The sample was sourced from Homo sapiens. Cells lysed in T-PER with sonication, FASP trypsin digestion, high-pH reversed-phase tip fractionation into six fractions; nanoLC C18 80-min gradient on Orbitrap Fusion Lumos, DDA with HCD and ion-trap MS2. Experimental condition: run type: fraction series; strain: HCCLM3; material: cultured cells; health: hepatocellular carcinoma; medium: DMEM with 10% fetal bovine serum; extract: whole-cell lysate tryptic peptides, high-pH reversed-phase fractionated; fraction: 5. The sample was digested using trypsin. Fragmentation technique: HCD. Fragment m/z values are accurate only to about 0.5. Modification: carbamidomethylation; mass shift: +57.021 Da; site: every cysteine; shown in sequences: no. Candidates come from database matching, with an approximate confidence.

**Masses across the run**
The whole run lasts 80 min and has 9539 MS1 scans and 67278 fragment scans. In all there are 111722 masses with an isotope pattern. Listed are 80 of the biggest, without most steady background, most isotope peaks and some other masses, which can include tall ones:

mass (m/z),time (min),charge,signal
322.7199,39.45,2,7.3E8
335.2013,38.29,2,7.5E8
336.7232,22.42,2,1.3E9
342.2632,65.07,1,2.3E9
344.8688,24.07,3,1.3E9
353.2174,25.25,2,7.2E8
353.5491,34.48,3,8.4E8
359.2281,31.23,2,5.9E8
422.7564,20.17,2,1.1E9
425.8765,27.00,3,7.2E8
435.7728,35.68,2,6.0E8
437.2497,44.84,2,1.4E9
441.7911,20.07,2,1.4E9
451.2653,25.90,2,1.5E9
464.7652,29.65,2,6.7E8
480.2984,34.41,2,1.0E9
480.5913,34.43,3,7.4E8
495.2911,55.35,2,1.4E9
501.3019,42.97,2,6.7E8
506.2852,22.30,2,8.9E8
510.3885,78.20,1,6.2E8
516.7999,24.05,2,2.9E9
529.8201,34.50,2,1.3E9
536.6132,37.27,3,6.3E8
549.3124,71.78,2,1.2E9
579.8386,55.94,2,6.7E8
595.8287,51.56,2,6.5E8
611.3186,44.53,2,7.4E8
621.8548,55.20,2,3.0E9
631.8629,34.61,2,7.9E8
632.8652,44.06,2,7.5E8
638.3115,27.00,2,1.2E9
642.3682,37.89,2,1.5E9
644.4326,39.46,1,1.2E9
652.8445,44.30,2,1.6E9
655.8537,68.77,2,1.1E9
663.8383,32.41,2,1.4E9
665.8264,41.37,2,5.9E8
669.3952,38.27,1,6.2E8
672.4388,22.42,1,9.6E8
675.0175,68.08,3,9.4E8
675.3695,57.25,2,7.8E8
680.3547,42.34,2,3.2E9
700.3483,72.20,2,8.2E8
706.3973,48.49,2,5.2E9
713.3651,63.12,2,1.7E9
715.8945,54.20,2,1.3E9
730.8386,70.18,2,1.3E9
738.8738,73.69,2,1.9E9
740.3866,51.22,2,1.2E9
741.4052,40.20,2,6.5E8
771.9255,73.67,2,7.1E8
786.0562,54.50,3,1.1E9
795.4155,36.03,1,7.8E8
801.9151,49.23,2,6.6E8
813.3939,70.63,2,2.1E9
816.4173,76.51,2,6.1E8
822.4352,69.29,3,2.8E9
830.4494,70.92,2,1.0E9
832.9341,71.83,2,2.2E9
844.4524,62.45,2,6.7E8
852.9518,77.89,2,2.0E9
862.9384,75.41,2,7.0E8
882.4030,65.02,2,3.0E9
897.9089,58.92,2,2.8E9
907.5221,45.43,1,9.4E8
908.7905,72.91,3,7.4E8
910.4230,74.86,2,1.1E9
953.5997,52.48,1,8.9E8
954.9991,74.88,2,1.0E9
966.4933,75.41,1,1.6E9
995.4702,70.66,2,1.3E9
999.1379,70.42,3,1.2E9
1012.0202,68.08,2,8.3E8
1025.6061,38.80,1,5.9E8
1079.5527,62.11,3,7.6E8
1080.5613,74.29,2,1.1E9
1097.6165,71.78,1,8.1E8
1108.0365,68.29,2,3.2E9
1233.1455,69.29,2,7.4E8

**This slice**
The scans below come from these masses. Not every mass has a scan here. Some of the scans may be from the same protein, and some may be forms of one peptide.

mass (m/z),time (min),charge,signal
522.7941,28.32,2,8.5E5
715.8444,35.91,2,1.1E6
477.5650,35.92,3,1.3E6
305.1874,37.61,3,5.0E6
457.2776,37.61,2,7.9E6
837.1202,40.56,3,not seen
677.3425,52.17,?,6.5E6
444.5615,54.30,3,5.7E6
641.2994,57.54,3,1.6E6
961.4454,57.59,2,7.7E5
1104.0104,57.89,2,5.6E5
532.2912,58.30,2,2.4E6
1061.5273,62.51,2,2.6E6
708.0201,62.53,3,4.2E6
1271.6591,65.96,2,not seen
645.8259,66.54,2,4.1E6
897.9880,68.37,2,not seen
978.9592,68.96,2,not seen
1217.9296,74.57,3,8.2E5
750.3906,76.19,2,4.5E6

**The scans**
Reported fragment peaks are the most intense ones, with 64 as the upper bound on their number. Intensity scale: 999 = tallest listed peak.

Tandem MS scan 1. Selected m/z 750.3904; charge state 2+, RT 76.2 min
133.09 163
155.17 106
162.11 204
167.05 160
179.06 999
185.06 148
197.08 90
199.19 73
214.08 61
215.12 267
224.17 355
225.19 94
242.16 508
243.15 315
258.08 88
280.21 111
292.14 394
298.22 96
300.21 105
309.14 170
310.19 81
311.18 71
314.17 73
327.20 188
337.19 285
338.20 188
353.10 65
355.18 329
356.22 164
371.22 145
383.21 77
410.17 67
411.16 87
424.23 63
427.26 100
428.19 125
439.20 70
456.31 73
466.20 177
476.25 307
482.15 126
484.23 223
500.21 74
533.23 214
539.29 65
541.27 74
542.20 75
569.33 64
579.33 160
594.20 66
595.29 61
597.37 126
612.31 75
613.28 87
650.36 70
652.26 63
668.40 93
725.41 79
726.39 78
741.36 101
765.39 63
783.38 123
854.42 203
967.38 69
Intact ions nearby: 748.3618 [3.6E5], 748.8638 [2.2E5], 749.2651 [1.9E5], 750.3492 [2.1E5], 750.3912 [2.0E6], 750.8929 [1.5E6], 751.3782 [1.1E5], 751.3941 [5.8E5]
Annotation: 179.06 [y1], 215.12 [a2], 292.14 [y2], 356.22 [b3], 456.31 [a4], 466.20 [b4-18], 476.25 [y4], 484.23 [b4], 533.23 [y5], 569.33 [a5], 579.33 [b5-18], 597.37 [b5], 650.36 [b6-18], 668.40 [b6], 741.36 [p-18^2], 765.39 [b7-18], 783.38 [b7], 854.42 [b8]
Peptide: ELLQLADALGPSIC
Certainty: near certain, 99%
Runners-up: none
From: Uridine 5'-monophosphate synthase (UMPS, P11172)

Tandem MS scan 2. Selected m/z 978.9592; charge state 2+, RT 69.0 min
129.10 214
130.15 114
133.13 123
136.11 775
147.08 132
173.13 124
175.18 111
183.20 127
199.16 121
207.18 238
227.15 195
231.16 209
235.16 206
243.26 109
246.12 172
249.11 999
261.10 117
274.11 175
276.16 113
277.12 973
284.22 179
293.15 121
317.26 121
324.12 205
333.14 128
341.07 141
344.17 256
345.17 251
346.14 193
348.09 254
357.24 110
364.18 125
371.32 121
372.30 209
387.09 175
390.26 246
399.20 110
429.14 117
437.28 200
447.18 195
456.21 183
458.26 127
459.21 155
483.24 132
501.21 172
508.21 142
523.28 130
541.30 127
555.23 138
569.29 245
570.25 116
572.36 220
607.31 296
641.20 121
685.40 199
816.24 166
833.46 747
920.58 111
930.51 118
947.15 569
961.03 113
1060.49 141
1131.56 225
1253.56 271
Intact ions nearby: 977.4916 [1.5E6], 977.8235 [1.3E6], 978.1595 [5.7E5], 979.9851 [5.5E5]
Annotation: 129.10 [y1-18], 136.11 [imm. Y], 147.08 [y1], 246.12 [y2], 249.11 [a2], 277.12 [b2], 333.14 [y3], 372.30 [b3-18], 390.26 [b3], 447.18 [y4], 607.31 [y5], 685.40 [a5], 833.46 [y7], 947.15 [y8], 1060.49 [y9], 1131.56 [y10]
Peptide: EFLYCLALNPECNSVK
Certainty: near certain, 99%
Runners-up: none
From: LON peptidase N-terminal domain and RING finger protein 2 (LONRF2, Q1L5Z9)

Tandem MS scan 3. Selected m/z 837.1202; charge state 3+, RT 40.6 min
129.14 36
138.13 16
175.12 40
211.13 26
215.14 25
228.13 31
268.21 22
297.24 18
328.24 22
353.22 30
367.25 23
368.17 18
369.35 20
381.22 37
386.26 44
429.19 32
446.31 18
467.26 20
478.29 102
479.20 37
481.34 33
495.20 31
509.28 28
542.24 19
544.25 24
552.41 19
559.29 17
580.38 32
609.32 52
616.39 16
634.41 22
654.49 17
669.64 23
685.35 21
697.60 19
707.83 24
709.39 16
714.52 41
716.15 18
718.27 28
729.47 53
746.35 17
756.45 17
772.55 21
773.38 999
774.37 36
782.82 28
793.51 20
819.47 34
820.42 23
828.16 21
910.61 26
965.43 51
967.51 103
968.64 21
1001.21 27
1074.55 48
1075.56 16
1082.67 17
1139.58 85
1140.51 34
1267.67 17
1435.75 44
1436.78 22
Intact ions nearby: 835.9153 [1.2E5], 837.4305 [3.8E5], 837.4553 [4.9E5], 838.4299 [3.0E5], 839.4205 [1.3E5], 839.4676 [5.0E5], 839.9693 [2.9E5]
Annotation: 175.12 [y1], 215.14 [y2-17], 386.26 [y4], 481.34 [a5], 509.28 [b5], 544.25 [y6], 580.38 [b6], 634.41 [y14^2], 773.38 [y18-18^2 or b27-18^3], 910.61 [y10], 965.43 [y22^2], 967.51 [y11], 968.64 [y11 13C], 1001.21 [y23^2], 1074.55 [b12], 1075.56 [b12 13C], 1139.58 [y13], 1140.51 [y13 13C], 1267.67 [y14], 1435.75 [y16], 1436.78 [y16 13C]
Peptide: KGPLIAPGPDGAPAKGDGPVGLGTPGGR
Certainty: near certain, 99%
Runners-up: none
From: Sodium- and chloride-dependent creatine transporter 1 (SLC6A8, P48029)

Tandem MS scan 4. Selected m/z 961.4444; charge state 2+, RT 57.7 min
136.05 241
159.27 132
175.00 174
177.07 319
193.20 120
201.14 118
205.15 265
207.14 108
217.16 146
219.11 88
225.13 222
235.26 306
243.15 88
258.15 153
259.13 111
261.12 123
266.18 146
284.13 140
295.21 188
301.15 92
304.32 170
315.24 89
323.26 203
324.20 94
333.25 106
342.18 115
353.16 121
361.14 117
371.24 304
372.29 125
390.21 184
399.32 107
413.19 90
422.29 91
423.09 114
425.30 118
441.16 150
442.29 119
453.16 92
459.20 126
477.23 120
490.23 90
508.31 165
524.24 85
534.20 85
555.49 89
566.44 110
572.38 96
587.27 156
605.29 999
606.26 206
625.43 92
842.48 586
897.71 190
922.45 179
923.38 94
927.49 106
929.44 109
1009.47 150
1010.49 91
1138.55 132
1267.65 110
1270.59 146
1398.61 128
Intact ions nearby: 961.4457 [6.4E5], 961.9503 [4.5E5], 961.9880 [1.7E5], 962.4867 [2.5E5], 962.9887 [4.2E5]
Annotation: 136.05 [imm. Y], 177.07 [a2], 205.15 [b2], 266.18 [y2-18], 284.13 [y2], 333.25 [a4], 353.16 [y3-18], 361.14 [b4], 371.24 [y3], 490.23 [y4-18], 508.31 [y4], 524.24 [b5], 587.27 [y5-18], 605.29 [y5], 606.26 [y5 13C], 922.45 [y8], 923.38 [y8 13C], 1009.47 [y9], 1010.49 [y9 13C], 1138.55 [y10], 1267.65 [y11], 1398.61 [y12]
Peptide: GFVGYMEESGFLPHSHK
Certainty: near certain, 99%
Runners-up: none
From: Transmembrane 9 superfamily member 1 (TM9SF1, O15321)

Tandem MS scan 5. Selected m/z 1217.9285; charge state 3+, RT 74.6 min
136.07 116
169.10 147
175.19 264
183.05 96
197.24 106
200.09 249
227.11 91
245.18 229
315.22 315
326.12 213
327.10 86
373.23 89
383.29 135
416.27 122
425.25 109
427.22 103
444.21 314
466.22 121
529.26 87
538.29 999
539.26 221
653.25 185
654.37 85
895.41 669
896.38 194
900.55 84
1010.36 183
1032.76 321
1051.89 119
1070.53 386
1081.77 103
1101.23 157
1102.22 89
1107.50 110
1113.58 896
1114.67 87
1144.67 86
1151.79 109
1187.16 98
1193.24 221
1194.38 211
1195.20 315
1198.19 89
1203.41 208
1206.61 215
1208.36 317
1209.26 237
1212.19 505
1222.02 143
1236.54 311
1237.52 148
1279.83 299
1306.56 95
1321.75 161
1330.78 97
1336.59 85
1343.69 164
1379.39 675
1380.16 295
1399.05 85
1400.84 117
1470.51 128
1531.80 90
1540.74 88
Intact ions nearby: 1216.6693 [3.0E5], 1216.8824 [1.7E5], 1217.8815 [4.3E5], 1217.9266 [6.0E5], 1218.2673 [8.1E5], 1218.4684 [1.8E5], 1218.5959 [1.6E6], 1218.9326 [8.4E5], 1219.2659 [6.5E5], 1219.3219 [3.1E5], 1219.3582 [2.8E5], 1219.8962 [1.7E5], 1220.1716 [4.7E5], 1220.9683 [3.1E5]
Annotation: no ion series assigned
Peptide: no confident match

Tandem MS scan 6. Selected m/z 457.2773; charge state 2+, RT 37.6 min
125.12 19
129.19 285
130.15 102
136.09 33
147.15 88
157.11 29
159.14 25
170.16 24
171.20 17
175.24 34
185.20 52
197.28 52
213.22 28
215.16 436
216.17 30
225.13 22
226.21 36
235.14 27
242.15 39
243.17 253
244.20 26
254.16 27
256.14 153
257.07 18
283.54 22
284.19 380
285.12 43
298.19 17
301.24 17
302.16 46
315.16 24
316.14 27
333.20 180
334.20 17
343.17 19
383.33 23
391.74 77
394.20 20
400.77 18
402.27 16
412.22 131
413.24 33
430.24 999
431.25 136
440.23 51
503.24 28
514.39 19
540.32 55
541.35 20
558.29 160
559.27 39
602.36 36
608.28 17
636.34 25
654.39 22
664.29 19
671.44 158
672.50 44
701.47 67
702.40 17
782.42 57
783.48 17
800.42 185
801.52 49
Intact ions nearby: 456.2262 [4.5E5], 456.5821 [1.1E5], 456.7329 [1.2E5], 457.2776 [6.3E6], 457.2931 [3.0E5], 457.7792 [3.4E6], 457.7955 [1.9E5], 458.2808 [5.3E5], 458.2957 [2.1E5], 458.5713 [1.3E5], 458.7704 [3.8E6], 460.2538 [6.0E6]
Annotation: 129.19 [y1-18], 147.15 [y1], 159.14 [imm. W], 215.16 [a2], 225.13 [b2-18], 243.17 [b2], 315.16 [y2-18], 316.14 [y2-17], 333.20 [y2], 412.22 [y3-18], 430.24 [y3], 431.25 [y3 13C], 540.32 [y4-18], 558.29 [y4], 559.27 [y4 13C], 654.39 [y5-17], 671.44 [y5], 672.50 [y5 13C], 782.42 [y6-18], 800.42 [y6], 801.52 [y6 13C]
Peptide: LEIKPWK
Certainty: near certain, 99%
Runners-up: none
From: 1,25-dihydroxyvitamin D(3) 24-hydroxylase, mitochondrial (CYP24A1, Q07973)

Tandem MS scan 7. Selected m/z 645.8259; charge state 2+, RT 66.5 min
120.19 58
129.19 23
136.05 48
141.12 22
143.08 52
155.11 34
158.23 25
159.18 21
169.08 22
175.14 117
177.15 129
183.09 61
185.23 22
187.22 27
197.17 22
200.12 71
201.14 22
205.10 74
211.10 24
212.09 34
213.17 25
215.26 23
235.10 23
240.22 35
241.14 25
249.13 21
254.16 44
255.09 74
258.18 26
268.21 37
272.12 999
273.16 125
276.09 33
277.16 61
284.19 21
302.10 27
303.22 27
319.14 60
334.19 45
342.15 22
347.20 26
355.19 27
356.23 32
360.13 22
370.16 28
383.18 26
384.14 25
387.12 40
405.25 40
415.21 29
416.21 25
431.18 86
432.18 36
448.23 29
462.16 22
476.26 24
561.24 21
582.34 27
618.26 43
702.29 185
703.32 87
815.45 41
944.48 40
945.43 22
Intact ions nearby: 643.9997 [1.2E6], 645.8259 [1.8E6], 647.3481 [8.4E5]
Annotation: 120.19 [imm. F], 143.08 [b2], 175.14 [y1], 200.12 [b3], 254.16 [y2-18], 272.12 [y2], 319.14 [a4], 347.20 [b4], 370.16 [y3-17], 387.12 [y3], 448.23 [a5], 476.26 [b5], 702.29 [y6], 703.32 [y6 13C], 815.45 [y7], 944.48 [y8], 945.43 [y8 13C]
Peptide: AAGFELPAFDPR
Certainty: near certain, 99%
Runners-up: none
From: Bifunctional polynucleotide phosphatase/kinase (PNKP, Q96T60)

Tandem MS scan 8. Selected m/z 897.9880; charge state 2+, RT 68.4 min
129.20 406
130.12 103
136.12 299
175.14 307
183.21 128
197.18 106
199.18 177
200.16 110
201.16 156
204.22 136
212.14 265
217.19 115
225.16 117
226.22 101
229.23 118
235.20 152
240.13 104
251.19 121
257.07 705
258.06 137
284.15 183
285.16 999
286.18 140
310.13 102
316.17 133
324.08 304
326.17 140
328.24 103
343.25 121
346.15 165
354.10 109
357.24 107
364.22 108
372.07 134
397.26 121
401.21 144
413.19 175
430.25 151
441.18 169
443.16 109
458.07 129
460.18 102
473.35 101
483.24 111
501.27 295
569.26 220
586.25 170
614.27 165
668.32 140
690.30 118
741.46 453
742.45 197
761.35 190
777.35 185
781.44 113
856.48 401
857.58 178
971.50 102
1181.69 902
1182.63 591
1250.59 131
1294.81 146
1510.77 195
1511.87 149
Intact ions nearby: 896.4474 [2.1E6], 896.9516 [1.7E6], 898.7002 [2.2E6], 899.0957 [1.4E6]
Annotation: 175.14 [y1], 257.07 [a2], 285.16 [b2], 354.10 [b3-18], 372.07 [b3], 401.21 [y3], 483.24 [b4-18], 501.27 [b4], 586.25 [a5], 614.27 [b5], 741.46 [y6], 742.45 [y6 13C], 856.48 [y7], 857.58 [y7 13C], 971.50 [y8], 1181.69 [y10], 1294.81 [y11], 1510.77 [y13], 1511.87 [y13 13C]
Peptide: HFSELPLDDQVILLR
Certainty: near certain, 99%
Runners-up: none
From: Retinoic acid receptor RXR-alpha (RXRA, P19793)

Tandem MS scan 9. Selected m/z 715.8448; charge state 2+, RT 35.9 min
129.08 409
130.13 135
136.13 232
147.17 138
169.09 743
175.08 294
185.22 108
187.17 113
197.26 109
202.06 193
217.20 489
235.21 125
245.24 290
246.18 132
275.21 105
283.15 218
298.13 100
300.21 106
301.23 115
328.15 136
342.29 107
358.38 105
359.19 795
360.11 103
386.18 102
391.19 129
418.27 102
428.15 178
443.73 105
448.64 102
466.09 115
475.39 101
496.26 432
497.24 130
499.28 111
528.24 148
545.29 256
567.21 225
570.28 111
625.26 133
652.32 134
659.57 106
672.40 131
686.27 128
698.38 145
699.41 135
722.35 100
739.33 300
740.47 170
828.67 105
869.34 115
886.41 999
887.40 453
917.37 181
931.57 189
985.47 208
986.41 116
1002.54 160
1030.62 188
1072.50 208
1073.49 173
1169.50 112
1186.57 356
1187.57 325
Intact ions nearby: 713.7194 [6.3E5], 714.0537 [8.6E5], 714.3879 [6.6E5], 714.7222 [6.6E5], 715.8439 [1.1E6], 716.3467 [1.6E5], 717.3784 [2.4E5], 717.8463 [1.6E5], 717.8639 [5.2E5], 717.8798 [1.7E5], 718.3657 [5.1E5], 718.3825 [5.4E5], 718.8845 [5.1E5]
Annotation: 175.08 [y1], 217.20 [a2], 245.24 [b2], 359.19 [y3 or b3], 418.27 [a4], 428.15 [b4-18], 443.73 [y7^2], 496.26 [y4], 497.24 [y4 13C], 528.24 [b5-17], 545.29 [b5], 625.26 [y5], 659.57 [y11^2], 722.35 [y6-17], 739.33 [y6], 740.47 [y6 13C], 869.34 [y7-17], 886.41 [y7], 887.40 [y7 13C], 917.37 [b8-18], 985.47 [y8], 986.41 [y8 13C], 1072.50 [y9 or b9], 1169.50 [b10], 1186.57 [y10], 1187.57 [y10 13C]
Peptide: LMNSVFNEHPSR
Certainty: near certain, 99%
Runners-up: none
From: LIX1-like protein (LIX1L, Q8IVB5)

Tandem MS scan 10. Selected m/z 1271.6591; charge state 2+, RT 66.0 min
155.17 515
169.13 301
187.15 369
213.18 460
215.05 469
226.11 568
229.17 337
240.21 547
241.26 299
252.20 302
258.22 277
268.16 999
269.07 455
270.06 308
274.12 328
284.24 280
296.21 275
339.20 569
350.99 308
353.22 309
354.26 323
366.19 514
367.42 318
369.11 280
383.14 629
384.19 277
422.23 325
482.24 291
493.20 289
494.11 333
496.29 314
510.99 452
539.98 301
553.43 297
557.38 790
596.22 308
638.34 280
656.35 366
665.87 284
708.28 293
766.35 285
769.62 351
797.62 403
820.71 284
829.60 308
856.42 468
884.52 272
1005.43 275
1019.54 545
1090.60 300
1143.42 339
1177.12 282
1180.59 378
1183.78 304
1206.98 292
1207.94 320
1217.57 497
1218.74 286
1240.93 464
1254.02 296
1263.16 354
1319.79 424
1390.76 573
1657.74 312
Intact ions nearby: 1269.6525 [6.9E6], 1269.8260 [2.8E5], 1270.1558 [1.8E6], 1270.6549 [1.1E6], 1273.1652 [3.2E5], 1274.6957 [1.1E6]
Annotation: 187.15 [a2], 215.05 [b2], 274.12 [y2 or a3], 284.24 [b3-18], 482.24 [y4-18], 557.38 [y5], 638.34 [y6-18], 656.35 [y6], 769.62 [y7], 820.71 [y16-18^2], 829.60 [y16^2], 856.42 [y8], 884.52 [y17-18^2], 1019.54 [y9], 1090.60 [y10], 1319.79 [y12], 1390.76 [y13], 1657.74 [y16]
Peptide: TLSTDAAPQPGLATQAYSLVGPEVR
Certainty: near certain, 99%
Runners-up: none
From: CXADR-like membrane protein (CLMP, Q9H6B4)

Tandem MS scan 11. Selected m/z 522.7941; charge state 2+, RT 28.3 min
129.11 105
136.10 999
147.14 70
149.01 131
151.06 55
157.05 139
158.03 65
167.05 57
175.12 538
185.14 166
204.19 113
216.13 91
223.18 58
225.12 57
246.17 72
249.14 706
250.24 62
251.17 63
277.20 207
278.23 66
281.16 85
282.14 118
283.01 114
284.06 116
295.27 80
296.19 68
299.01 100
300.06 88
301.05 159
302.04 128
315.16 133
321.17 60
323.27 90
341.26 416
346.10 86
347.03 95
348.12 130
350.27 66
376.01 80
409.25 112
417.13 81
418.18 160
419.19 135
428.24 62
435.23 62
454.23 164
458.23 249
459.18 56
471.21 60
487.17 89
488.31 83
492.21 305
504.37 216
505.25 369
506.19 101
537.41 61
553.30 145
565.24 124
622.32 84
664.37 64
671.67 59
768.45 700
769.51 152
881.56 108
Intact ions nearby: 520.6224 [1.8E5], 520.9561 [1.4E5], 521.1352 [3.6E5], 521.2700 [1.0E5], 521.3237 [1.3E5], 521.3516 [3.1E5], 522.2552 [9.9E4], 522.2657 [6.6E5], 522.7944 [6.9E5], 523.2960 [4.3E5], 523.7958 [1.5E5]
Annotation: 129.11 [y1-18], 147.14 [y1], 204.19 [y2], 249.14 [a2], 277.20 [b2 or y5^2], 323.27 [y3-18], 341.26 [y3], 346.10 [b3-18], 454.23 [y4], 492.21 [b4], 553.30 [y5], 664.37 [y6-17], 768.45 [y7], 769.51 [y7 13C], 881.56 [y8]
Peptide: YLSQVLHGK
Certainty: near certain, 99%
Runners-up: none
From: HSPB1-associated protein 1 (HSPBAP1, Q96EW2)

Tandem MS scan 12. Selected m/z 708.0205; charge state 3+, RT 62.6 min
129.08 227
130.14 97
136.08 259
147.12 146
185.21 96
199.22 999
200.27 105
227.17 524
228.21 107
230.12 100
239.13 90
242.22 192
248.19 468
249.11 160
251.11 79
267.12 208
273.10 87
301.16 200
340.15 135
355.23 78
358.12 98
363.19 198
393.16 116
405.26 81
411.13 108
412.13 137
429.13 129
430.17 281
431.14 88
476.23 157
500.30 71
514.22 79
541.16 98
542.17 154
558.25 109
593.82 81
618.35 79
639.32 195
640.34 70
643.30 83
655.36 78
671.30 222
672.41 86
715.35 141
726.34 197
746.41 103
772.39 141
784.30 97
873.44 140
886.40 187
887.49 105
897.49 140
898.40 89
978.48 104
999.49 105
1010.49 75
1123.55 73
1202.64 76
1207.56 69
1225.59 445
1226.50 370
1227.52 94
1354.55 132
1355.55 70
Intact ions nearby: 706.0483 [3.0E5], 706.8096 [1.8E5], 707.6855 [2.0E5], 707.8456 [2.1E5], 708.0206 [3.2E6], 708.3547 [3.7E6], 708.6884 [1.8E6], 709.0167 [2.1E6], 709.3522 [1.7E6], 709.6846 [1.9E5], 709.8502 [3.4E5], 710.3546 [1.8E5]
Annotation: 129.08 [y1-18], 136.08 [imm. Y], 147.12 [y1], 199.22 [a2], 227.17 [b2], 230.12 [y2-18], 248.19 [y2], 340.15 [b3], 363.19 [y3], 476.23 [y4], 500.30 [y8^2], 639.32 [y5], 640.34 [y5 13C], 726.34 [y6], 746.41 [y12^2], 886.40 [y7], 887.49 [y7 13C], 897.49 [b7], 898.40 [b7 13C], 999.49 [y8], 1123.55 [b9], 1207.56 [y10-18], 1225.59 [y10], 1226.50 [y10 13C], 1354.55 [y11], 1355.55 [y11 13C]
Peptide: LLIQYHEPELCSYLDTK
Certainty: near certain, 99%
Runners-up: none
From: TBC1 domain family member 23 (TBC1D23, Q9NUY8)

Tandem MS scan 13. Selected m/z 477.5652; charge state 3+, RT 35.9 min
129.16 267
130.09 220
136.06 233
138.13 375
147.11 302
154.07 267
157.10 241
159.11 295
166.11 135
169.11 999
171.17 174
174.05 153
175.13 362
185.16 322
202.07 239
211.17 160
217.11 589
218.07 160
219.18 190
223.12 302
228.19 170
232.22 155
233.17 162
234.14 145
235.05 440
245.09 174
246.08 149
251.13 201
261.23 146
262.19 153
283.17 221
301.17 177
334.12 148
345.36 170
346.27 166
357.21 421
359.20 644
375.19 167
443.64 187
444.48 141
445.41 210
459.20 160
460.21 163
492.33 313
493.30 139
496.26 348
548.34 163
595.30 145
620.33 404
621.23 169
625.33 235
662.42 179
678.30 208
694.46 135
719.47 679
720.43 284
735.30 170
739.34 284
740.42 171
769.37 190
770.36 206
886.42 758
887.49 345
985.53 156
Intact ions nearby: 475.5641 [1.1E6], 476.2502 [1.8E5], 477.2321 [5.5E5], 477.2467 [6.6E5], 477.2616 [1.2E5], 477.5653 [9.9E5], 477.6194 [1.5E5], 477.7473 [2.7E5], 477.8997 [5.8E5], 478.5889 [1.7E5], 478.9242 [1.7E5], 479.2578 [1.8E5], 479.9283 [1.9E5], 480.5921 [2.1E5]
The same neutral mass as scan 9, in a different charge state and at about the same time. Shared peaks include scan 9's y1, y4, y5, y6, y7, y7^2 and y8.
Annotation: 157.10 [y1-18], 175.13 [y1], 217.11 [a2], 245.09 [b2 or y2-17], 262.19 [y2], 359.20 [y3 or b3], 443.64 [y7^2], 459.20 [b8-18^2], 496.26 [y4], 625.33 [y5], 739.34 [y6], 740.42 [y6 13C], 886.42 [y7], 887.49 [y7 13C], 985.53 [y8]
Peptide: LMNSVFNEHPSR
Certainty: near certain, 99%
Runners-up: none
From: LIX1-like protein (LIX1L, Q8IVB5)

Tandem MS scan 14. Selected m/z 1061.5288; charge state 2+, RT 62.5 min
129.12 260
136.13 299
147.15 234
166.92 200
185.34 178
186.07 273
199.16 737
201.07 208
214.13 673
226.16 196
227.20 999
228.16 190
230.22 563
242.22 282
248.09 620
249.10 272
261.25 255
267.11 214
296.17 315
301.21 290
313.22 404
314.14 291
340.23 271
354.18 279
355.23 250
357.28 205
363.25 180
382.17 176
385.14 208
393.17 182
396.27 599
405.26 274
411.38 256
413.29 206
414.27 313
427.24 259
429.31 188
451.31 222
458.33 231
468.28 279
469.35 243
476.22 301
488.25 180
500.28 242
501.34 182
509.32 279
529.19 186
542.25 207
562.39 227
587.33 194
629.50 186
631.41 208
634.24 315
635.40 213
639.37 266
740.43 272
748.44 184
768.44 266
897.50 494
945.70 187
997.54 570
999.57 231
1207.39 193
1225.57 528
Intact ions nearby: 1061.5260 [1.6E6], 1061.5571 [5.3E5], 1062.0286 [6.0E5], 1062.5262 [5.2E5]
Same neutral mass as scan 12, in a different charge state and at about the same time. Recurring here: scan 12's y1, y2, y3, y4, y5, y8, y8^2 and y10.
Annotation: 129.12 [y1-18], 136.13 [imm. Y], 147.15 [y1], 199.16 [a2], 227.20 [b2], 248.09 [y2], 340.23 [b3], 363.25 [y3], 451.31 [b4-17], 468.28 [b4], 476.22 [y4], 500.28 [y8^2], 562.39 [b9^2], 631.41 [b5], 639.37 [y5], 740.43 [a6], 768.44 [b6], 897.50 [b7], 999.57 [y8], 1225.57 [y10]
Peptide: LLIQYHEPELCSYLDTK
Certainty: near certain, 99%
Runners-up: none
From: TBC1 domain family member 23 (TBC1D23, Q9NUY8)

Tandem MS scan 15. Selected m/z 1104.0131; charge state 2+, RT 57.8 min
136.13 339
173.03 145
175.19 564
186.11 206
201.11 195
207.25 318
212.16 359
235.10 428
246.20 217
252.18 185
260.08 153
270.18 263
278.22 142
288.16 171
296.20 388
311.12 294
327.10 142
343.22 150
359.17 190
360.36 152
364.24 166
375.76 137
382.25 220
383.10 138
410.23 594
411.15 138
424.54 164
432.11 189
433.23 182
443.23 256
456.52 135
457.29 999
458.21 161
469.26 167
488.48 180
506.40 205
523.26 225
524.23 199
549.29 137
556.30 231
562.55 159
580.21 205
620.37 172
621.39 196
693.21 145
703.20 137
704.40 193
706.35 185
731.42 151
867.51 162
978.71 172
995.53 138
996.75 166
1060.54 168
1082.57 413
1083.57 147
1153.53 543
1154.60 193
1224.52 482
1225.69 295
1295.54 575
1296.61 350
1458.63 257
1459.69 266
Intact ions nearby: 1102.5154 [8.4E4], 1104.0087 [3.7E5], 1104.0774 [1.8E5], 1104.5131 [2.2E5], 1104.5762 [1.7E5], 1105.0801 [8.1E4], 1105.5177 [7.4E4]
Annotation: 175.19 [y1], 207.25 [a2], 235.10 [b2], 270.18 [y2-18], 288.16 [y2], 359.17 [y3], 364.24 [b3], 506.40 [y4], 620.37 [y5], 621.39 [b6], 731.42 [b7-18], 867.51 [y7], 995.53 [y8], 1082.57 [y9], 1083.57 [y9 13C], 1153.53 [y10], 1154.60 [y10 13C], 1224.52 [y11], 1225.69 [y11 13C], 1295.54 [y12], 1296.61 [y12 13C], 1458.63 [y13], 1459.69 [y13 13C]
Peptide: YAESLGQYAAASQSCNFALR
Certainty: near certain, 99%
Runners-up: none
From: N-alpha-acetyltransferase 25, NatB auxiliary subunit (NAA25, Q14CX7)

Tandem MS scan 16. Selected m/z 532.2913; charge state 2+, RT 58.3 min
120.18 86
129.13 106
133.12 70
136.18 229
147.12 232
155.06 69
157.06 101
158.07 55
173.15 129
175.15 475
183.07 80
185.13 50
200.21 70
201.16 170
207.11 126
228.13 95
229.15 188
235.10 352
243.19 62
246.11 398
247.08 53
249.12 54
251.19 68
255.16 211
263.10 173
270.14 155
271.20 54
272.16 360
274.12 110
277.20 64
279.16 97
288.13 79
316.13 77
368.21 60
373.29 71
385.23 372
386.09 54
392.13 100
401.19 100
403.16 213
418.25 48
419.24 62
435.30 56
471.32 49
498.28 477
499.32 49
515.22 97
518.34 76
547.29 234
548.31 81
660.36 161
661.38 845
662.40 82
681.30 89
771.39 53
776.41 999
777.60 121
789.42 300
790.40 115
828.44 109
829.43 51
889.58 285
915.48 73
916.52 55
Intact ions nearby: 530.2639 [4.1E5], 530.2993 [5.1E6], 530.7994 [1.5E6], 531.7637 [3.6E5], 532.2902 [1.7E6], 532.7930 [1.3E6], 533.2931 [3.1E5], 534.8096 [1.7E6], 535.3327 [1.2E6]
Annotation: 136.18 [imm. Y], 147.12 [a2], 157.06 [b2-18], 175.15 [y1 or b2], 255.16 [b3-17], 270.14 [y2-18], 272.16 [b3], 288.13 [y2], 368.21 [b4-17], 385.23 [b4], 386.09 [b4 13C], 403.16 [y3], 548.31 [b5], 661.38 [b6], 776.41 [b7], 777.60 [b7 13C], 889.58 [y7]
Peptide: SSPIYIDLR
Certainty: toss-up, 50%
Runners-up: EAALIYLDR (toss-up, 45%)
From: Uridine 5'-monophosphate synthase (UMPS, P11172), if the peptide is right

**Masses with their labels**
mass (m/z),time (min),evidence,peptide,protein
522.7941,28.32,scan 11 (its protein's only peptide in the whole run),YLSQVLHGK,HSPBAP1 (rests on one peptide)
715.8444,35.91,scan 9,LMNSVFNEHPSR,LIX1L
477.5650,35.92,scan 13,LMNSVFNEHPSR,LIX1L
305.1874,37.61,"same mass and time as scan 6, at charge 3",LEIKPWK,CYP24A1
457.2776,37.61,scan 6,LEIKPWK,CYP24A1
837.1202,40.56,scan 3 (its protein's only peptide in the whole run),KGPLIAPGPDGAPAKGDGPVGLGTPGGR,SLC6A8 (rests on one peptide)
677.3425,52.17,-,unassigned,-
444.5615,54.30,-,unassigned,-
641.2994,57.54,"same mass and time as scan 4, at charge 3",GFVGYMEESGFLPHSHK,TM9SF1
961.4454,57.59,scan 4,GFVGYMEESGFLPHSHK,TM9SF1
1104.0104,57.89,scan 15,YAESLGQYAAASQSCNFALR,NAA25
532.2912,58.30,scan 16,SSPIYIDLR (uncertain),"UMPS, if the peptide is right"
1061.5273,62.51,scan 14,LLIQYHEPELCSYLDTK,TBC1D23
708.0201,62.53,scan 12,LLIQYHEPELCSYLDTK,TBC1D23
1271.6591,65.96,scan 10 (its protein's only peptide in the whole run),TLSTDAAPQPGLATQAYSLVGPEVR,CLMP (rests on one peptide)
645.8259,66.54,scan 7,AAGFELPAFDPR,PNKP
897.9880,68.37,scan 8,HFSELPLDDQVILLR,RXRA
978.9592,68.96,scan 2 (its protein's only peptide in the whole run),EFLYCLALNPECNSVK,LONRF2 (rests on one peptide)
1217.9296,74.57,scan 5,unassigned,-
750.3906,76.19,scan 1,ELLQLADALGPSIC,UMPS